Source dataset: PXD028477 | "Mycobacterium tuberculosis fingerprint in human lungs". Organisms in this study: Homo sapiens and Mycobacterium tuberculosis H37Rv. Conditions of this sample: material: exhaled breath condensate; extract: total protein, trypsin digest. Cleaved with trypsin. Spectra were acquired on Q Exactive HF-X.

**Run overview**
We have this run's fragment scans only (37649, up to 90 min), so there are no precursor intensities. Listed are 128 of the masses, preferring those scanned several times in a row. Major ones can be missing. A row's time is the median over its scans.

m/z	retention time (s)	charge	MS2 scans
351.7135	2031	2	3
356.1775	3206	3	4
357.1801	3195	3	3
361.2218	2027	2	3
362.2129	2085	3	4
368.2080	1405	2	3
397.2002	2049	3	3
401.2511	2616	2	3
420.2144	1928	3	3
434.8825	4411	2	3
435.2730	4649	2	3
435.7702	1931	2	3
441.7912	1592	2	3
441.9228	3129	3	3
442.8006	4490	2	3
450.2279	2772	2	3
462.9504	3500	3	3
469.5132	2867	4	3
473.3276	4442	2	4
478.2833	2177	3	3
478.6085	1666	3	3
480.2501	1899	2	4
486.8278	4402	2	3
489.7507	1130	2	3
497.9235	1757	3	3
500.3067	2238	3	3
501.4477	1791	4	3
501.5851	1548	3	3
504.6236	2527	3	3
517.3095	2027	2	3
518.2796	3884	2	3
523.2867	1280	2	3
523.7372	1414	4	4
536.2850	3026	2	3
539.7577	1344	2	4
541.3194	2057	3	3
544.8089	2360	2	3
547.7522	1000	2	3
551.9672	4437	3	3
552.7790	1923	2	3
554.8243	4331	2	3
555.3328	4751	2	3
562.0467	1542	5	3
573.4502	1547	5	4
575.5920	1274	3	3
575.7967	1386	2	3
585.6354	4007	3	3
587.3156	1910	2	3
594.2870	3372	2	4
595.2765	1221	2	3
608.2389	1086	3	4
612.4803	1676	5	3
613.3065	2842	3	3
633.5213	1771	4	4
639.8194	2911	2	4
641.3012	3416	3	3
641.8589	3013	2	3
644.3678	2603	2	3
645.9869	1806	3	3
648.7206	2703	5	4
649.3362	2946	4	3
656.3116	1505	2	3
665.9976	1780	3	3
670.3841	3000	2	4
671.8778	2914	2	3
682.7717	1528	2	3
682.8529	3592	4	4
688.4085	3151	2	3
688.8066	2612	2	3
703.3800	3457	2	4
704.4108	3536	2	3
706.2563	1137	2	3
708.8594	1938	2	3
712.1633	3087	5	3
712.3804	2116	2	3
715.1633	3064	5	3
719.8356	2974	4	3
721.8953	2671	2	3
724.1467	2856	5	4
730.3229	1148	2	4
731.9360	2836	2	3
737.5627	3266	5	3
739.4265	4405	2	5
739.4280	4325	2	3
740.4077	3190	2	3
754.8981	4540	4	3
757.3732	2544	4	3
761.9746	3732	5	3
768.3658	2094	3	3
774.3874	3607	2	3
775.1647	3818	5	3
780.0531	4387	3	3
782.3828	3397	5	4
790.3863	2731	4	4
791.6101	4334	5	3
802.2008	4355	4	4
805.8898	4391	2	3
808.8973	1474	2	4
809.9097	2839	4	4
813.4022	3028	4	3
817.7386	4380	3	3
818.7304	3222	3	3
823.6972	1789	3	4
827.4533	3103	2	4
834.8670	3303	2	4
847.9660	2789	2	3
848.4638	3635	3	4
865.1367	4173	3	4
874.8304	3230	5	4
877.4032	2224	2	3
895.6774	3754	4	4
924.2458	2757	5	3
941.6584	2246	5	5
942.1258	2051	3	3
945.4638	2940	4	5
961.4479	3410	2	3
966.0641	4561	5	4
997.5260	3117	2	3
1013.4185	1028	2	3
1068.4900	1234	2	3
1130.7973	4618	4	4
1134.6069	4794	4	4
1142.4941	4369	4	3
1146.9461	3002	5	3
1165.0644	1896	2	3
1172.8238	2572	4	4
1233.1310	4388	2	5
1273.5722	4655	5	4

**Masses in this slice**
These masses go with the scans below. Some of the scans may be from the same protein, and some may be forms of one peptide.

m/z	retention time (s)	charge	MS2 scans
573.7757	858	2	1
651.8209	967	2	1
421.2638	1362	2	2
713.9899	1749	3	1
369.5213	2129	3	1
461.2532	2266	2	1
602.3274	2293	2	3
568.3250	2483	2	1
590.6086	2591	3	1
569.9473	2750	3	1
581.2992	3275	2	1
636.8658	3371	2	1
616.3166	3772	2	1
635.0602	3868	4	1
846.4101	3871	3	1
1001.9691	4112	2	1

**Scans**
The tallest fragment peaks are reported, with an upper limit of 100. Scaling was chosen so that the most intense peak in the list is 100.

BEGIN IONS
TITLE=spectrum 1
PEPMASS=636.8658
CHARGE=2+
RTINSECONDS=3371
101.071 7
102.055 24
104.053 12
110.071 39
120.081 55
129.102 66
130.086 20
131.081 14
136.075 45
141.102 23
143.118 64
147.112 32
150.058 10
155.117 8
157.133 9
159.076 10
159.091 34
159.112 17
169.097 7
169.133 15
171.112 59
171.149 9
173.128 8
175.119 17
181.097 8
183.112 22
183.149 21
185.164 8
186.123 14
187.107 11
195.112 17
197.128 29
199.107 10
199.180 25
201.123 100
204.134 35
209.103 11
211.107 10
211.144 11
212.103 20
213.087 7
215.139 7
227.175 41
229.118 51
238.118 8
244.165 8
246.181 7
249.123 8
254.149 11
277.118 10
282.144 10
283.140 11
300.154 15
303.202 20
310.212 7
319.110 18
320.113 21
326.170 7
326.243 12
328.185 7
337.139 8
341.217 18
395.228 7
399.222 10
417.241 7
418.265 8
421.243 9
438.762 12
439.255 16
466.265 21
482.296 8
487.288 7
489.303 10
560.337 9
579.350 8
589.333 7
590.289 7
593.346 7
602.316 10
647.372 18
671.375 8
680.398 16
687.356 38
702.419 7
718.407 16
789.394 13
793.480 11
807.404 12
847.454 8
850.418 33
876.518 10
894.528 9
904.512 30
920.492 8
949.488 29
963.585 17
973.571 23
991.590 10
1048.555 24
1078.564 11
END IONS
Peak annotations: y1 +K = 147.112, y2 +G = 204.134, y3 +V = 303.202, y4 +Y = 466.265, y5 +L = 579.350, y6 +T = 680.398, y7 +L = 793.480, y8 +T[-18.0106] = 876.518, y8²⁺ = 438.762, y9 +P = 973.571, y9²⁺ = 487.288, b2 +DI = 229.118, b3 +A = 300.154, y1-H2O = 129.102, y1-NH3 = 130.086, y2-H2O = 186.123, y2-NH3 = 187.107, b2-H2O = 211.107, b3-H2O = 282.144, a2 = 201.123, internal-PT[-18.0106]LT = 395.228, internal-PT[-18.0106]LTLY = 671.375, imm Y = 136.075
Rank 1: DIAPT[-18.0106]LTLYVGK
Assignment confidence: 85%
Protein: Haptoglobin (HP, P00738) (or a close relative)

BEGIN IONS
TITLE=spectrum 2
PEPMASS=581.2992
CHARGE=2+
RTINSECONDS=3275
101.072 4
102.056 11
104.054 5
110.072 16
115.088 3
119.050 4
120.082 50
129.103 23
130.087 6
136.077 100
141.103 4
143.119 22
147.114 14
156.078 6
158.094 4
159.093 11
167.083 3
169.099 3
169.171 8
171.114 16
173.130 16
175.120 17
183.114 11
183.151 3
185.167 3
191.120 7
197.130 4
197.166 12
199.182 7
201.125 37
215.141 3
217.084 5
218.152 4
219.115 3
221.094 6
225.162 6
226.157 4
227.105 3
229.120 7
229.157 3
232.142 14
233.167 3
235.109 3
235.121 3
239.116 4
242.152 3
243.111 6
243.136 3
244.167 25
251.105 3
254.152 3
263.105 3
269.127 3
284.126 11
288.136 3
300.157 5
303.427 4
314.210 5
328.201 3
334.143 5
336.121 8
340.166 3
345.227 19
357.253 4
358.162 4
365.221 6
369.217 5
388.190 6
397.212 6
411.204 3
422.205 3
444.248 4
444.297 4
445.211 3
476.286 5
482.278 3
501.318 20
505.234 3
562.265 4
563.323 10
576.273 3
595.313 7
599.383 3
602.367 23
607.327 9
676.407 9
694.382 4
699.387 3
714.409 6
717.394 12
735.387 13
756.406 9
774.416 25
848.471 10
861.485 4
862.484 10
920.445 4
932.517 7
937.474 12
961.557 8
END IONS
Peak annotations: y1 +R = 175.120, y2 +G = 232.142, y3 +L = 345.227, y4 +V = 444.297, y5 +G = 501.318, y6 +T = 602.367, y7 +D = 717.394, y8 +G = 774.416, y9 +Y = 937.474, b3 +[-17.0265]-QLY = 388.190, b4 +G = 445.211, y1-NH3 = 158.094, y3-NH3 = 328.201, y7-H2O = 699.387, y8-H2O = 756.406, y9-NH3 = 920.445, a2 = 197.130, internal-YGD = 336.121, imm Q = 101.072, imm Y = 136.077
Rank 1: [-17.0265]-QLYGDTGVLGR
Assignment confidence: 99%
Protein: Complement component C8 gamma chain (C8G, P07360)
Likely interfering peptide: EVAFDLEIPK, charge 2, m/z 580.82; its peaks: y1 = 147.114, b2 = 229.120, y2 = 244.167, b3 = 300.157, y3 = 357.253, y5 = 599.383, y6 = 714.409, y8 = 932.517

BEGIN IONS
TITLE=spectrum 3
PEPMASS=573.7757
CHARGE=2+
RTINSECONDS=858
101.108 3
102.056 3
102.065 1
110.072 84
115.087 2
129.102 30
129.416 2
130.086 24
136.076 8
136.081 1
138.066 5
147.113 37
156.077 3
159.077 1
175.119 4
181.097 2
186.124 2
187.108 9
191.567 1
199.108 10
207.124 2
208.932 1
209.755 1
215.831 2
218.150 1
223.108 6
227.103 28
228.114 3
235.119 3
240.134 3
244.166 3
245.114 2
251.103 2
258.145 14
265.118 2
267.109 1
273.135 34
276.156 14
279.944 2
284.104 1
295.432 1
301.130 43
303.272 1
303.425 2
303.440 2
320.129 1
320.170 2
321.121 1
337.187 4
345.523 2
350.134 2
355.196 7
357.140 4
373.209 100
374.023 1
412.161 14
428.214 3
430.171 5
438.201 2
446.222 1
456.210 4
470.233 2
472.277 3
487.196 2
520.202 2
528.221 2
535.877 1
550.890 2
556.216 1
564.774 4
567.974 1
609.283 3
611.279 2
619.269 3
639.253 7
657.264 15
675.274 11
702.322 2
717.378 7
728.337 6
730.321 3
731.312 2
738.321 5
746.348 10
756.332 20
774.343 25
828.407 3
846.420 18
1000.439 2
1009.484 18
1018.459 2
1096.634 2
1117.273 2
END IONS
Peak annotations: y1 +K = 147.113, y2 +E = 276.156, y3 +P = 373.209, y4 +V = 472.277, y7 +GST = 717.378, y8 +E = 846.420, y9 +Y = 1009.484, b2 +HY = 301.130, b3 +E = 430.171, b4 +G = 487.196, b6 +ST = 675.274, b7 +V = 774.343, b9 +PE = 1000.439, y1-H2O = 129.102, y1-NH3 = 130.086, y2-H2O = 258.145, y3-H2O = 355.196, y8-H2O = 828.407, b3-H2O = 412.161, b5-H2O = 556.216, b6-H2O = 657.264, b7-H2O = 756.332, a2 = 273.135, a7 = 746.348, parent-H2O²⁺ = 564.774, internal-PE-CO = 199.108, internal-PE = 227.103, internal-YEG = 350.134, imm K = 101.108, imm E = 102.056, imm H = 110.072, imm Y = 136.076
Rank 1: HYEGSTVPEK
Assignment confidence: 99%
Protein: Haptoglobin (HP, P00738)

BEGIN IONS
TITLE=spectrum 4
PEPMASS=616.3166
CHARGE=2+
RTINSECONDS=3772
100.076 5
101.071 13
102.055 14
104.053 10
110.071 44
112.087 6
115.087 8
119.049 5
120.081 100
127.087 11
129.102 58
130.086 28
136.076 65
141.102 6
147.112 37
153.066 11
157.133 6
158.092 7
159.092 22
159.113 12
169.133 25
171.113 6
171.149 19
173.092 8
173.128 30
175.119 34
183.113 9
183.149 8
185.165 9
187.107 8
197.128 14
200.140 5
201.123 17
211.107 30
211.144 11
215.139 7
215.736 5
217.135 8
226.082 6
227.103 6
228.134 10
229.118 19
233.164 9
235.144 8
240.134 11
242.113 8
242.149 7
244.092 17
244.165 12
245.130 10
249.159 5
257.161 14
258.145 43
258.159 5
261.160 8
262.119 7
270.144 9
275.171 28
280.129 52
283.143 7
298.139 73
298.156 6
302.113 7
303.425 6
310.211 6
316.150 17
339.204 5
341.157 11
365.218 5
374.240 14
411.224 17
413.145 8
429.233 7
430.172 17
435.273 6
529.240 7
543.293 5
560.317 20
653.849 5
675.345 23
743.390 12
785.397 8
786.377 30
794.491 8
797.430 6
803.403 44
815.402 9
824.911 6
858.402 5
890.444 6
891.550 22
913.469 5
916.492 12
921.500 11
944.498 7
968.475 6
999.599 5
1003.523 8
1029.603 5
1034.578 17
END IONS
Peak annotations: y1 +K = 147.112, y2 +Q = 275.171, y3 +V = 374.240, y4 +W = 560.317, y5 +D = 675.345, y6 +Q = 803.403, y7 +I = 916.492, y8 +S = 1003.523, b2 +[+27.9949]-VT = 229.118, b3 +S = 316.150, b4 +I = 429.233, b7 +QDW = 858.402, y1-H2O = 129.102, y1-NH3 = 130.086, y2-H2O = 257.161, y2-NH3 = 258.145, y4-NH3 = 543.293, y6-H2O = 785.397, y6-NH3 = 786.377, b2-H2O = 211.107, b3-H2O = 298.139, b4-H2O = 411.224, a1 = 100.076, a2 = 201.123, internal-QDW = 430.172, internal-QDWV = 529.240, imm Q = 101.071, imm W = 159.092
Rank 1: [+27.9949]-VTSIQDWVQK
Assignment confidence: 90%
Protein: Haptoglobin (HP, P00738)

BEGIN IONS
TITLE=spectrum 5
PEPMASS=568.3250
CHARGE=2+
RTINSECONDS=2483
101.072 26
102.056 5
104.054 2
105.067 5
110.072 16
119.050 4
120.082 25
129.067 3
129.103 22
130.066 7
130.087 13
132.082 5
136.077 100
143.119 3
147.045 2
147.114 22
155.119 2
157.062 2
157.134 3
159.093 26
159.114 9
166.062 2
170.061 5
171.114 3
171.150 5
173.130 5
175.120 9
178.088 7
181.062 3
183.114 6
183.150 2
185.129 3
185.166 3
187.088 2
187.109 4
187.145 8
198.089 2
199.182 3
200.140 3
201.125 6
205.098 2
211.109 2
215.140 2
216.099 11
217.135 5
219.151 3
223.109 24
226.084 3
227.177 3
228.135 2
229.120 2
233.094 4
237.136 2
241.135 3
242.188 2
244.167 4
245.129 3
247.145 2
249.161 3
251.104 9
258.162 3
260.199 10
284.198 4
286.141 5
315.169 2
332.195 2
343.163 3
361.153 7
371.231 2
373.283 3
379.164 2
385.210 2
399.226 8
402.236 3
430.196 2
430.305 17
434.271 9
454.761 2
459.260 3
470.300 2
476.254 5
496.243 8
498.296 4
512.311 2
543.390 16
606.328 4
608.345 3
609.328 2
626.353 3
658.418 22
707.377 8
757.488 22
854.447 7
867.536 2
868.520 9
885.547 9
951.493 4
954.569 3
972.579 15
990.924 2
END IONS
Peak annotations: y1 +K = 147.114, y2 +I = 260.199, y3 +L = 373.283, y4 +G = 430.305, y5 +I = 543.390, y6 +D = 658.418, y7 +V = 757.488, y8 +Q = 885.547, y9 +S = 972.579, b2 +YS = 251.104, b3 +Q = 379.164, y1-H2O = 129.103, y1-NH3 = 130.087, y2-H2O = 242.188, y8-H2O = 867.536, y8-NH3 = 868.520, y8-H2O²⁺ = 434.271, y9-H2O = 954.569, b2-H2O = 233.094, b3-H2O = 361.153, a2 = 223.109, internal-IG-CO = 143.119, internal-IG = 171.114, internal-SQ-H2O = 198.089, internal-LI-CO = 199.182, internal-QV-CO = 200.140, internal-DI-CO = 201.125, internal-SQ = 216.099, internal-LI = 227.177, internal-QV = 228.135, internal-DI = 229.120, internal-IGL = 284.198, internal-DIG = 286.141, internal-SQV = 315.169, internal-QVD = 343.163, internal-VDIG = 385.210, internal-DIGL = 399.226, internal-SQVD = 430.196, imm Q = 101.072, imm Y = 136.077
Rank 1: YSQVDIGLIK
Assignment confidence: 99%
Protein: Haptoglobin (HP, P00738)

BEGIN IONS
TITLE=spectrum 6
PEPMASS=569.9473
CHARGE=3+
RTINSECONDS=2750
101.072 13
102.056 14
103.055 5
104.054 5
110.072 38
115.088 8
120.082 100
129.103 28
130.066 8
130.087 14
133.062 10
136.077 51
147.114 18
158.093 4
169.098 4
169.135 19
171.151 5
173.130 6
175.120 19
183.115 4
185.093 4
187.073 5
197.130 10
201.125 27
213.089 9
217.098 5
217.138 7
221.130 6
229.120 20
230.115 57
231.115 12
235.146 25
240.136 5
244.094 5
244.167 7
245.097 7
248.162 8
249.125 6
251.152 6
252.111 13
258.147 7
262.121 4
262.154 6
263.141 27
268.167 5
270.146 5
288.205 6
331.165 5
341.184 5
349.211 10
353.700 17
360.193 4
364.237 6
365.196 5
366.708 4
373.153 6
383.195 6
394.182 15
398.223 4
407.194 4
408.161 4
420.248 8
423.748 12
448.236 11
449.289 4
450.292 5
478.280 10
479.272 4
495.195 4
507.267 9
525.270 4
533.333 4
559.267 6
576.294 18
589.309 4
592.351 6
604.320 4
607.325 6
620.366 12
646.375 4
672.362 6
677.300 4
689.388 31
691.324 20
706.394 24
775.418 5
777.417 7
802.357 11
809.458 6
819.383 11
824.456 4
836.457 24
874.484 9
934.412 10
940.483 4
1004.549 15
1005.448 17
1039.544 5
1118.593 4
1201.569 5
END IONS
Peak annotations: y1 +R = 175.120, y2 +I = 288.205, y3 +C[+57.0215] = 448.236, y4 +Q = 576.294, y5 +D = 691.324, y6 +Q = 819.383, y7 +D = 934.412, y8 +A = 1005.448, y10 +PV = 1201.569, b2 +YV = 263.141, b3 +M = 394.182, b4 +L = 507.267, b5 +P = 604.320, y1-NH3 = 158.093, y4-NH3 = 559.267, y6-NH3 = 802.357, a2 = 235.146, a4 = 479.272, internal-PVA = 268.167, internal-PVAD = 383.195, imm Q = 101.072, imm M = 104.054, imm Y = 136.077
Rank 1: YVMLPVADQDQC[+57.0215]IR
Assignment confidence: 99%
Protein: Haptoglobin (HP, P00738)

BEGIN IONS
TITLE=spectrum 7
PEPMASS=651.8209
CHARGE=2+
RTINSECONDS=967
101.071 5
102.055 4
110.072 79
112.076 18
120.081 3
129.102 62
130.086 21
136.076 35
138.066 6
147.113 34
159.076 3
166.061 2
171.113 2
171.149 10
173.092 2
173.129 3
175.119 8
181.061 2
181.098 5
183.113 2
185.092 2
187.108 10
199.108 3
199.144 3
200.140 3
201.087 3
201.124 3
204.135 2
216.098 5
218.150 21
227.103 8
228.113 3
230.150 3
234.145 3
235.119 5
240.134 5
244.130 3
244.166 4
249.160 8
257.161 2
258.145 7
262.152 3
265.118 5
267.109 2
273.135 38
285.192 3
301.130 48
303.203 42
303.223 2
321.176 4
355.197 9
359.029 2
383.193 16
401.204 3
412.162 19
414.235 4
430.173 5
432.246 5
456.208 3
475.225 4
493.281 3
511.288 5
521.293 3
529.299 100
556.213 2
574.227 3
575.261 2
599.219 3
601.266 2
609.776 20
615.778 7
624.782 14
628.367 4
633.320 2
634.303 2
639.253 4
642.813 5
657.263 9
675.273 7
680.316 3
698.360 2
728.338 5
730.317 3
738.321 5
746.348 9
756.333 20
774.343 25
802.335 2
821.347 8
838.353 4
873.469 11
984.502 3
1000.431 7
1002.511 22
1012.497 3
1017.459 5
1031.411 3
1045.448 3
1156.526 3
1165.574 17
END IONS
Compared with scan 3, the neutral mass is about 156.09 Da heavier. Shared peaks include scan 3's b2, b3, b6, b7, b9 and y1. Moved by the same mass: scan 3's y2 to 432.246 (y3 here), y3 to 529.299 (y4 here), y4 to 628.367 (y5 here), y7 to 873.469 (y8 here), y8 to 1002.511 (y9 here).
Peak annotations: y1 +K = 147.113, y2 +K[+27.9949] = 303.203, y3 +E = 432.246, y4 +P = 529.299, y5 +V = 628.367, y8 +GST = 873.469, y9 +E = 1002.511, y10 +Y = 1165.574, b2 +HY = 301.130, b3 +E = 430.173, b5 +GS = 574.227, b6 +T = 675.273, b7 +V = 774.343, b9 +PE = 1000.431, b10 +K[+27.9949] = 1156.526, y1-H2O = 129.102, y1-NH3 = 130.086, y2-H2O = 285.192, y3-H2O = 414.235, y4-H2O = 511.288, y9-H2O = 984.502, b3-H2O = 412.162, b5-H2O = 556.213, b6-H2O = 657.263, b7-H2O = 756.333, a2 = 273.135, a7 = 746.348, parent-H2O²⁺ = 642.813, internal-TV-CO = 173.129, internal-TV-H2O = 183.113, internal-PE-CO = 199.108, internal-TV = 201.124, internal-PE = 227.103, internal-PEK[+27.9949] = 383.193, imm E = 102.055, imm H = 110.072, imm Y = 136.076
Rank 1: HYEGSTVPEK[+27.9949]K
Assignment confidence: 90%
Protein: Haptoglobin (HP, P00738)

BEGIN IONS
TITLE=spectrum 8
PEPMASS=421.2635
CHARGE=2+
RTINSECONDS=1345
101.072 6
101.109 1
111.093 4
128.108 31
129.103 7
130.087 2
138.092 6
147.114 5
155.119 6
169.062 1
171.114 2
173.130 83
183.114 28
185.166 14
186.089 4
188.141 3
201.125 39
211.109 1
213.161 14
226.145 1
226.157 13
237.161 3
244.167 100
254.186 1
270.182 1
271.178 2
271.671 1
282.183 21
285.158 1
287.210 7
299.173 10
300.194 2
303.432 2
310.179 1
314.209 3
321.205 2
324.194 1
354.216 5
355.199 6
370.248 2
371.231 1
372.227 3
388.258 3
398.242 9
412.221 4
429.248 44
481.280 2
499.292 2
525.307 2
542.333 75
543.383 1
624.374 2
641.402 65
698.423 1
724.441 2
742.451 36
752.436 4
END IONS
Peak annotations: y1 +K = 147.114, y2 +P = 244.167, y3 +Q = 372.227, y4 +G = 429.248, y5 +L = 542.333, y5²⁺ = 271.671, y6 +V = 641.402, y6²⁺ = 321.205, y7 +T = 742.451, b2 +VT = 201.125, b3 +V = 300.194, y1-H2O = 129.103, y1-NH3 = 130.087, y2-H2O = 226.157, y3-H2O = 354.216, y3-NH3 = 355.199, y4-NH3 = 412.221, y5-NH3 = 525.307, y6-NH3 = 624.374, y7-H2O = 724.441, b2-H2O = 183.114, b3-H2O = 282.183, a2 = 173.130, internal-LG = 171.114, internal-VL-CO = 185.166, internal-GQ = 186.089, internal-VL = 213.161, internal-VLG = 270.182, internal-LGQ = 299.173, internal-TVL = 314.209, internal-TVLG = 371.231, internal-VLGQ = 398.242, imm Q = 101.072, imm K = 101.109
Rank 1: VTVLGQPK
Assignment confidence: 99%
Protein: Immunoglobulin lambda-1 light chain (P0DOX8) (or a close relative)

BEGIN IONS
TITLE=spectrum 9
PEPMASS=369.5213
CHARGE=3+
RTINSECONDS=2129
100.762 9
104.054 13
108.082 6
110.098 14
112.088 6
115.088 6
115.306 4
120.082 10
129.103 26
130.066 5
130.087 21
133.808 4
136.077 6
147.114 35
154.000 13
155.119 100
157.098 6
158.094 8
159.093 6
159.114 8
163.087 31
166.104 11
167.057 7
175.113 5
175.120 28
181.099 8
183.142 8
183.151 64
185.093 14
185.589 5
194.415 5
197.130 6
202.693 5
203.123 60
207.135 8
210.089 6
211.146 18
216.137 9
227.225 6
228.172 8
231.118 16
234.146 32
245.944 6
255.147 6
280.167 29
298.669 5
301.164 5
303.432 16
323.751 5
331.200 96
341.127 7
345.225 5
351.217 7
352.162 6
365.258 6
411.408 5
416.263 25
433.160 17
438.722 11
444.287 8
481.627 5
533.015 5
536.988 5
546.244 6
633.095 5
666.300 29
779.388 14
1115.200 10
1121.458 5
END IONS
Peak annotations: y1 +K = 147.114, y2 +S = 234.146, y3 +P = 331.200, y3²⁺ = 166.104, y4 +L = 444.287, y5 +C[+119.0041] = 666.300, y6 +I = 779.388, y7²⁺ +P = 438.722, b2 +VM = 231.118, y1-H2O = 129.103, y1-NH3 = 130.087, y2-H2O = 216.137, y3-H2O²⁺ = 157.098, a2 = 203.123, internal-PIC[+119.0041] = 433.160, internal-PIC[+119.0041]L = 546.244, imm M = 104.054
Rank 1: VMPIC[+119.0041]LPSK
Assignment confidence: 90%
Protein: Haptoglobin (HP, P00738) (or a close relative)

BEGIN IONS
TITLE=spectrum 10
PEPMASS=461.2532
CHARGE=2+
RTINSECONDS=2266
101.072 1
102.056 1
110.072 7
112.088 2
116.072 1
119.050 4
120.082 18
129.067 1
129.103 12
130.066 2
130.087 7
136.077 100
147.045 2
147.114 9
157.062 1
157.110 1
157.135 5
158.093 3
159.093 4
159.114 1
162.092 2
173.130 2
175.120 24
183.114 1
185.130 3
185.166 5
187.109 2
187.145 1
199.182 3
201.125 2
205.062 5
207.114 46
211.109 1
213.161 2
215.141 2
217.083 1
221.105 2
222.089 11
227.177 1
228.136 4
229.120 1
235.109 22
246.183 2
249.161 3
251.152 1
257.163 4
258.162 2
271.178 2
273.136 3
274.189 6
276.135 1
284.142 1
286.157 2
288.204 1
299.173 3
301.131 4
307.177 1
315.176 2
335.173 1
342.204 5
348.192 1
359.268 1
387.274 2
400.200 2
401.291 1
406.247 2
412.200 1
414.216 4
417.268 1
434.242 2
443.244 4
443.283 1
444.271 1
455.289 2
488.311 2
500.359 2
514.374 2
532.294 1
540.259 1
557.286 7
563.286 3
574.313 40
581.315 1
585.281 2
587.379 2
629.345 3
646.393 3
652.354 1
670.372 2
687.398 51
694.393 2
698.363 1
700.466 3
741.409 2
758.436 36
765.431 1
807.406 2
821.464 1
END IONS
Peak annotations: y1 +R = 175.120, y4 +NVW = 574.313, y5 +L = 687.398, y6 +A = 758.436, b2 +YA = 235.109, b3 +L = 348.192, y1-H2O = 157.110, y1-NH3 = 158.093, y3-NH3 = 443.244, y4-NH3 = 557.286, y5-NH3 = 670.372, y6-NH3 = 741.409, a2 = 207.114, internal-AL-CO = 157.135, internal-AL = 185.130, internal-LN = 228.136, internal-VW-CO = 258.162, internal-VW = 286.157, internal-ALN = 299.173, internal-NVW = 400.200, imm R-NH3 = 112.088, imm Y = 136.077, imm W = 159.093
Rank 1: YALNVWR
Assignment confidence: 60%

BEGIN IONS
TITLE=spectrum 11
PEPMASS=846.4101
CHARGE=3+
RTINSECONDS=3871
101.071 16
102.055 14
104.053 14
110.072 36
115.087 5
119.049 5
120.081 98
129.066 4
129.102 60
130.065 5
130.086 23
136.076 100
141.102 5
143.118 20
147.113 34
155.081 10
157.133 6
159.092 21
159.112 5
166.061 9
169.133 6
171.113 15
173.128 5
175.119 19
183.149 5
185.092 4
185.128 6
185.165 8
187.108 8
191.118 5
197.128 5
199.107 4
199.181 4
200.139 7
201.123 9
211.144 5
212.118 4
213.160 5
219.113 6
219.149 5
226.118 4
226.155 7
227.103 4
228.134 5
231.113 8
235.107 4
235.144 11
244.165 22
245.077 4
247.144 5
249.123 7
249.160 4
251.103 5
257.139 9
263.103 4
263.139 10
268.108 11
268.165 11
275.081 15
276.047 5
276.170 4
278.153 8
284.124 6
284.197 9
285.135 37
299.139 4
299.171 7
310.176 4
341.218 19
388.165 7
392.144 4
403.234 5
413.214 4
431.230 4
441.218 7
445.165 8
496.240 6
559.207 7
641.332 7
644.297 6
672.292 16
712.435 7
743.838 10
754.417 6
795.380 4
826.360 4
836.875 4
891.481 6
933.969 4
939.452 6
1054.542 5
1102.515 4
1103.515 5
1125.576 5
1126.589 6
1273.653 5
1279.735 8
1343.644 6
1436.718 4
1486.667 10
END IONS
Peak annotations: y1 +K = 147.113, y2 +M = 278.153, y3 +Y = 441.218, y5 +TV = 641.332, y6 +I = 754.417, y7 +H = 891.481, y8 +Y = 1054.542, y9 +A = 1125.576, b2 +FH = 285.135, b3 +C[+57.0215] = 445.165, b4 +N = 559.207, b5 +I = 672.292, b7 +PG = 826.360, b8 +L = 939.452, b9 +Y = 1102.515, y1-H2O = 129.102, y1-NH3 = 130.086, a2 = 257.139, a5 = 644.297, internal-GL-CO = 143.118, internal-PG = 155.081, internal-GL = 171.113, internal-TV-CO = 173.128, internal-IP-CO = 183.149, internal-FA-CO = 191.118, internal-NI-CO = 200.139, internal-TV = 201.123, internal-IP = 211.144, internal-FA = 219.113, internal-NI = 228.134, internal-AY = 235.107, internal-VY-CO = 235.144, internal-VY = 263.139, internal-IPG = 268.165, internal-C[+57.0215]N = 275.081, internal-C[+57.0215]NI = 388.165, internal-PGLY = 431.230, imm M = 104.053, imm H = 110.072, imm F = 120.081, imm Y = 136.076, b9 isotope = 1103.515, y9 isotope = 1126.589
Rank 1: FHC[+57.0215]NIPGLYYFAYHITVYMK
Assignment confidence: 99%
Protein: Adiponectin (ADIPOQ, Q15848)

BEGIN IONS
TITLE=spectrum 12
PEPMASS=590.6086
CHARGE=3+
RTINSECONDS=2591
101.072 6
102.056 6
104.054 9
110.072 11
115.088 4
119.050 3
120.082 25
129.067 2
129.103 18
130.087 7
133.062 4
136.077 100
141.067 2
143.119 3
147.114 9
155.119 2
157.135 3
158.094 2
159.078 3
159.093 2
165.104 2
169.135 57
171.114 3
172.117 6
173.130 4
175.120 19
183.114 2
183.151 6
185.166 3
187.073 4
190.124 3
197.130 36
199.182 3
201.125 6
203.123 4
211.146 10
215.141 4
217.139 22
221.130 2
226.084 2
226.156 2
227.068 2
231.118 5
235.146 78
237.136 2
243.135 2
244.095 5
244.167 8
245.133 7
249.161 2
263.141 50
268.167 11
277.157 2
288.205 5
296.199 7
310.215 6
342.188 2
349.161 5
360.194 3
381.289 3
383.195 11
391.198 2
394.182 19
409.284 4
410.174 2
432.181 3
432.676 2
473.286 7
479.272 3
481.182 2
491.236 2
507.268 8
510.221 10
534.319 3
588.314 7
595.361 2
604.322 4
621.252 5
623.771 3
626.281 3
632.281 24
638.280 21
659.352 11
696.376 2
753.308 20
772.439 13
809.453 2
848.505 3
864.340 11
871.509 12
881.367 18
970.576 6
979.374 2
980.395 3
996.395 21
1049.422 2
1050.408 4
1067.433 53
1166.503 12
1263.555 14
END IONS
Relative to scan 6, this peptide measures about 61.98 Da heavier. The peaks in common include scan 6's b2, b3, b4, b5, y1 and y2. Shifted by that mass: that scan's y3 to 510.221, y4 to 638.280, y5 to 753.308, y6 to 881.367, y7 to 996.395.
Peak annotations: y1 +R = 175.120, y2 +I = 288.205, y3 +C[+119.0041] = 510.221, y4 +Q = 638.280, y5 +D = 753.308, y6 +Q = 881.367, y7 +D = 996.395, y8 +A = 1067.433, y9 +V = 1166.503, y10 +P = 1263.555, y10²⁺ = 632.281, b2 +YV = 263.141, b3 +M = 394.182, b4 +L = 507.268, b5 +P = 604.322, y1-NH3 = 158.094, y4-NH3 = 621.252, y6-NH3 = 864.340, y6-H2O²⁺ = 432.181, y6-NH3²⁺ = 432.676, y7-NH3 = 979.374, y8-H2O = 1049.422, y8-NH3 = 1050.408, y10-NH3²⁺ = 623.771, b2-H2O = 245.133, a2 = 235.146, a4 = 479.272, internal-VA-CO = 143.119, internal-AD-CO = 159.078, internal-PV-CO = 169.135, internal-VA = 171.114, internal-LP-CO = 183.151, internal-AD = 187.073, internal-PV = 197.130, internal-VM-CO = 203.123, internal-LP = 211.146, internal-VM = 231.118, internal-DQ = 244.095, internal-PVA = 268.167, internal-LPV = 310.215, internal-MLP = 342.188, internal-PVAD = 383.195, internal-PVADQD = 626.281, imm Q = 101.072, imm M = 104.054, imm Y = 136.077
Rank 1: YVMLPVADQDQC[+119.0041]IR
Assignment confidence: 90%
Protein: Haptoglobin (HP, P00738)

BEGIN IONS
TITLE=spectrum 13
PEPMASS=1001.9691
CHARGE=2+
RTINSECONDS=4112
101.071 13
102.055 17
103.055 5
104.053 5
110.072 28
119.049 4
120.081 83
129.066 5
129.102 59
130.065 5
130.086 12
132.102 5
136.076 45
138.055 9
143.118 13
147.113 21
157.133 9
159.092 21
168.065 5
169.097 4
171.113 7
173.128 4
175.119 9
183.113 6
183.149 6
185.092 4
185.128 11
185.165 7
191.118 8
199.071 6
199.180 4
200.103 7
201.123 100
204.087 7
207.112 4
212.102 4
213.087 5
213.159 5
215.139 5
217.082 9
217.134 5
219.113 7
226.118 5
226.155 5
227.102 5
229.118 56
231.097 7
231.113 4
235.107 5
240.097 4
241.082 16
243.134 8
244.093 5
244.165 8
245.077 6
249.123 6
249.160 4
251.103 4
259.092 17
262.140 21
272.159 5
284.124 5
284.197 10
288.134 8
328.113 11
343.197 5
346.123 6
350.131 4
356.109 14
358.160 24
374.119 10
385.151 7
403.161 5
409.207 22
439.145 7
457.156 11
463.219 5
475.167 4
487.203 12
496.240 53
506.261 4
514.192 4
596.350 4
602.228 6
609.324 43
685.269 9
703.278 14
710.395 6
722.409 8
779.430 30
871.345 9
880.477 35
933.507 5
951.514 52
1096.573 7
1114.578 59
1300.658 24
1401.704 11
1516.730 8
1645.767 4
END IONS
Peak annotations: y1 +K = 147.113, y2 +D = 262.140, y3 +F = 409.207, y4 +S = 496.240, y5 +L = 609.324, y6 +I = 722.409, y7 +G = 779.430, y8 +T = 880.477, y9 +A = 951.514, y10 +Y = 1114.578, y11 +W = 1300.658, y12 +T = 1401.704, y13 +D = 1516.730, y14 +E = 1645.767, b2 +DL = 229.118, b3 +E = 358.160, b4 +E = 487.203, b5 +D = 602.228, b6 +T = 703.278, y1-H2O = 129.102, y1-NH3 = 130.086, y9-H2O = 933.507, y10-H2O = 1096.573, b6-H2O = 685.269, b7-H2O = 871.345, a2 = 201.123, internal-GI-CO = 143.118, internal-GI = 171.113, internal-DT-H2O = 199.071, internal-YA-CO = 207.112, internal-LE-CO = 215.139, internal-DT = 217.082, internal-EE-CO = 231.097, internal-YA = 235.107, internal-EE-H2O = 241.082, internal-LE = 243.134, internal-ED = 245.077, internal-EE = 259.092, internal-TGI = 272.159, internal-GIL = 284.197, internal-TW = 288.134, internal-EDT-H2O = 328.113, internal-ATGI = 343.197, internal-EDT = 346.123, internal-EED-H2O = 356.109, internal-EED = 374.119, internal-DTW-H2O = 385.151, internal-DTW = 403.161, internal-LSFD = 463.219, internal-EEDT = 475.167, imm E = 102.055, imm F = 120.081, imm Y = 136.076, imm W = 159.092
Rank 1: DLEEDTWYATGILSFDK
Assignment confidence: 99%
Protein: Haptoglobin (HP, P00738)

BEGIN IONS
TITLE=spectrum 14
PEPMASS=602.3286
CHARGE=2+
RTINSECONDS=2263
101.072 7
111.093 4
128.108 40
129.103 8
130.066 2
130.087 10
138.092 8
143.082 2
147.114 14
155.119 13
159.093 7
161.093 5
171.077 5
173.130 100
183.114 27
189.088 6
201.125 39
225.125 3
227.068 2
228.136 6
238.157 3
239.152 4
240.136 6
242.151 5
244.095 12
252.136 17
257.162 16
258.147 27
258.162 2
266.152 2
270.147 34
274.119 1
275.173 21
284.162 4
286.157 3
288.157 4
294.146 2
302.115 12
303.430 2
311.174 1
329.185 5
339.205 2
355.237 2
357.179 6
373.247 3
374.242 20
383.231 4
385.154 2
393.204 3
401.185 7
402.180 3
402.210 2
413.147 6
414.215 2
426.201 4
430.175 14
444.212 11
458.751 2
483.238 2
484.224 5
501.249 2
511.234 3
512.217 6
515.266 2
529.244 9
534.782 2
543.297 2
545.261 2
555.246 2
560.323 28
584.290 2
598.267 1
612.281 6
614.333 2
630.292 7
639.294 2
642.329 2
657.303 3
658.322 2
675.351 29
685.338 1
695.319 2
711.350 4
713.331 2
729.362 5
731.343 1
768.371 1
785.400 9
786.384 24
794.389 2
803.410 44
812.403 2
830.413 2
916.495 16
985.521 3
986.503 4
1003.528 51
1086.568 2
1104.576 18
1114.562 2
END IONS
Against scan 4, the neutral mass is about 27.98 Da lighter. Shared peaks include scan 4's y1, y2, y3, y4, y5, y6, y7 and y8. Shifted by that mass: scan 4's b7 to 830.413.
Peak annotations: y1 +K = 147.114, y2 +Q = 275.173, y3 +V = 374.242, y4 +W = 560.323, y5 +D = 675.351, y6 +Q = 803.410, y6²⁺ = 402.210, y7 +I = 916.495, y7²⁺ = 458.751, y8 +S = 1003.528, y9 +T = 1104.576, b2 +VT = 201.125, b3 +S = 288.157, b7 = 830.413, y1-H2O = 129.103, y1-NH3 = 130.087, y2-H2O = 257.162, y2-NH3 = 258.147, y4-NH3 = 543.297, y5-NH3 = 658.322, y6-H2O = 785.400, y6-NH3 = 786.384, y6-H2O²⁺ = 393.204, y8-H2O = 985.521, y8-NH3 = 986.503, y9-H2O = 1086.568, b2-H2O = 183.114, b3-H2O = 270.147, b4-H2O = 383.231, b7-H2O = 812.403, a2 = 173.130, internal-TS-CO = 161.093, internal-TS-H2O = 171.077, internal-TS = 189.088, internal-VQ = 228.136, internal-IQ = 242.151, internal-QD = 244.095, internal-WV-CO = 258.162, internal-DW-CO = 274.119, internal-WV = 286.157, internal-DW = 302.115, internal-SIQ-H2O = 311.174, internal-SIQ = 329.185, internal-IQD = 357.179, internal-DWV = 401.185, internal-WVQ = 414.215, internal-QDW = 430.175, internal-SIQD = 444.212, internal-QDWV = 529.244, imm Q = 101.072, imm W = 159.093
Rank 1: VTSIQDWVQK
Assignment confidence: 99%
Protein: Haptoglobin (HP, P00738)

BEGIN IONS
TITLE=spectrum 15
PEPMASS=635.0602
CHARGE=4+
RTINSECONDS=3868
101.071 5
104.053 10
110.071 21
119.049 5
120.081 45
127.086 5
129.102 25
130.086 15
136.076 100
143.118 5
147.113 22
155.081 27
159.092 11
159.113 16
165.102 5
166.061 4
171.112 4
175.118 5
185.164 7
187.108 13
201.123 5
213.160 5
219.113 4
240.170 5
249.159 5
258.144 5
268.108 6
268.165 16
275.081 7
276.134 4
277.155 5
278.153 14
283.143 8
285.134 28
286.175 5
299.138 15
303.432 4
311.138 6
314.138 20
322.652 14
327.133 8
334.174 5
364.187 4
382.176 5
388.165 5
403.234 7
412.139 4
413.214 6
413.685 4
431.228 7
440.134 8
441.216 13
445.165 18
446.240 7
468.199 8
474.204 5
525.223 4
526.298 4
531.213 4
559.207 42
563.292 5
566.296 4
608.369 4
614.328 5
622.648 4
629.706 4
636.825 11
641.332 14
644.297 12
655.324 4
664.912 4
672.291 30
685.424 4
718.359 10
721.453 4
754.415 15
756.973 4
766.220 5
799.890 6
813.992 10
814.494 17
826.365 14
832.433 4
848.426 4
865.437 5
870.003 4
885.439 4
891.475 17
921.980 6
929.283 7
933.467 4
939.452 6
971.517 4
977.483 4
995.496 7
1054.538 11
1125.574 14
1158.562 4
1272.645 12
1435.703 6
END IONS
The same neutral mass as scan 11, at another charge and at about the same time. Shared peaks include that scan's y1, y2, y3, y5, y6, y7, y8 and y9.
Peak annotations: y1 +K = 147.113, y2 +M = 278.153, y3 +Y = 441.216, y5 +TV = 641.332, y6 +I = 754.415, y7 +H = 891.475, y7²⁺ = 446.240, y8 +Y = 1054.538, y9 +A = 1125.574, y9²⁺ = 563.292, y10 +F = 1272.645, y10²⁺ = 636.825, y11 +Y = 1435.703, y11²⁺ = 718.359, y12²⁺ +Y = 799.890, y15²⁺ +PGL = 933.467, y15³⁺ = 622.648, b2 +FH = 285.134, b3 +C[+57.0215] = 445.165, b4 +N = 559.207, b5 +I = 672.291, b7 +PG = 826.365, b7²⁺ = 413.685, b8 +L = 939.452, y1-H2O = 129.102, y1-NH3 = 130.086, a4 = 531.213, a5 = 644.297, internal-PG-CO = 127.086, internal-GL-CO = 143.118, internal-PG = 155.081, internal-GL = 171.112, internal-TV = 201.123, internal-FA = 219.113, internal-LY-CO = 249.159, internal-IPG = 268.165, internal-C[+57.0215]N = 275.081, internal-LY = 277.155, internal-YF-CO = 283.143, internal-YY-CO = 299.138, internal-YF = 311.138, internal-YY = 327.133, internal-GLY = 334.174, internal-TVY = 364.187, internal-YFA = 382.176, internal-C[+57.0215]NI = 388.165, internal-HC[+57.0215]N = 412.139, internal-PGLY = 431.228, internal-YYF = 474.204, internal-HC[+57.0215]NI = 525.223, imm M = 104.053, imm H = 110.071, imm F = 120.081, imm Y = 136.076
Rank 1: FHC[+57.0215]NIPGLYYFAYHITVYMK
Assignment confidence: 99%
Protein: Adiponectin (ADIPOQ, Q15848)

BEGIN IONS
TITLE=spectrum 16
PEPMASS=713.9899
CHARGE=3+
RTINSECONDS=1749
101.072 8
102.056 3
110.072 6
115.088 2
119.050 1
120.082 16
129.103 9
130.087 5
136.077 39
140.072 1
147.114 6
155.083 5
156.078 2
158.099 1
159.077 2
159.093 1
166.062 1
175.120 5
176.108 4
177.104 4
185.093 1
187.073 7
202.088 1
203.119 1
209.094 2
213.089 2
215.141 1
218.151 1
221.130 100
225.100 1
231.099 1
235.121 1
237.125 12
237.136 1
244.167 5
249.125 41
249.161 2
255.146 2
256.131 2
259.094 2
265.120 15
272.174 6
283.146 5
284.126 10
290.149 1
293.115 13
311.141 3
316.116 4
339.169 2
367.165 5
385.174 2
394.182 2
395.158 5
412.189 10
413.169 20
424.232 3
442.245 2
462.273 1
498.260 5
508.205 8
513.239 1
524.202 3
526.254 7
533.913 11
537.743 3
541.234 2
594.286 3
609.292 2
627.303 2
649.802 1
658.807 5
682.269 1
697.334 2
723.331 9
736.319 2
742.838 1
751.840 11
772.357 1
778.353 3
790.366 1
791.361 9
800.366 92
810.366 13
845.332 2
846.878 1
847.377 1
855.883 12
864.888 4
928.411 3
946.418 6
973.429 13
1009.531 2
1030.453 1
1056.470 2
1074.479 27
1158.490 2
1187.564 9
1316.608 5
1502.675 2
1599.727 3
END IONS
Peak annotations: y7 = 810.366, y8 +Y = 973.429, y9 +T = 1074.479, y9²⁺ = 537.743, y10 +I = 1187.564, y10²⁺ = 594.286, y11 +E = 1316.608, y11²⁺ = 658.807, y12²⁺ +E = 723.331, y13 +G = 1502.675, y13²⁺ = 751.840, y14 +P = 1599.727, y14²⁺ = 800.366, y15²⁺ +E = 864.888, y16²⁺ +Y = 946.418, b2 +TF = 249.125, b3 +Y = 412.189, b4 +E = 541.234, y9-H2O = 1056.470, y11-H2O²⁺ = 649.802, y13-H2O²⁺ = 742.838, y14-H2O²⁺ = 791.361, y15-H2O²⁺ = 855.883, a2 = 221.130, imm F = 120.082, imm Y = 136.077
Rank 1: TFYEPGEEITYSC[+57.0215]KPGYV
Assignment confidence: 99%
Protein: Beta-2-glycoprotein 1 (APOH, P02749)

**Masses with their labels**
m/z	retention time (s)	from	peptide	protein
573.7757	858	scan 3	HYEGSTVPEK	HP
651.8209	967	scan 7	HYEGSTVPEK[+27.9949]K	HP
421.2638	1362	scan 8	VTVLGQPK	Immunoglobulin lambda-1 light chain (P0DOX8) (or a close relative)
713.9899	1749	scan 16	TFYEPGEEITYSC[+57.0215]KPGYV	APOH
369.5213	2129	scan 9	VMPIC[+119.0041]LPSK	HP (or a close relative)
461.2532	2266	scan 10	YALNVWR (uncertain)	-
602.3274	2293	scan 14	VTSIQDWVQK	HP
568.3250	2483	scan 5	YSQVDIGLIK	HP
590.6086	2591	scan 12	YVMLPVADQDQC[+119.0041]IR	HP
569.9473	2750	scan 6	YVMLPVADQDQC[+57.0215]IR	HP
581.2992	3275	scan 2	[-17.0265]-QLYGDTGVLGR	C8G
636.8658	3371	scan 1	DIAPT[-18.0106]LTLYVGK	HP (or a close relative)
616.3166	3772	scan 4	[+27.9949]-VTSIQDWVQK	HP
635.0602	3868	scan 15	FHC[+57.0215]NIPGLYYFAYHITVYMK	ADIPOQ
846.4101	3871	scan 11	FHC[+57.0215]NIPGLYYFAYHITVYMK	ADIPOQ
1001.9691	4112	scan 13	DLEEDTWYATGILSFDK	HP

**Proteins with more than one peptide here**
- Scans 1, 3, 4, 5, 6, 7, 9, 12, 13 and 14: 8 peptides of Haptoglobin (HP, P00738). These scans cover residues 216-227, 242-251, 262-270, 298-322, 363-379 and 392-401 of its 406 residues. 2 of the peptides could also come from a close relative.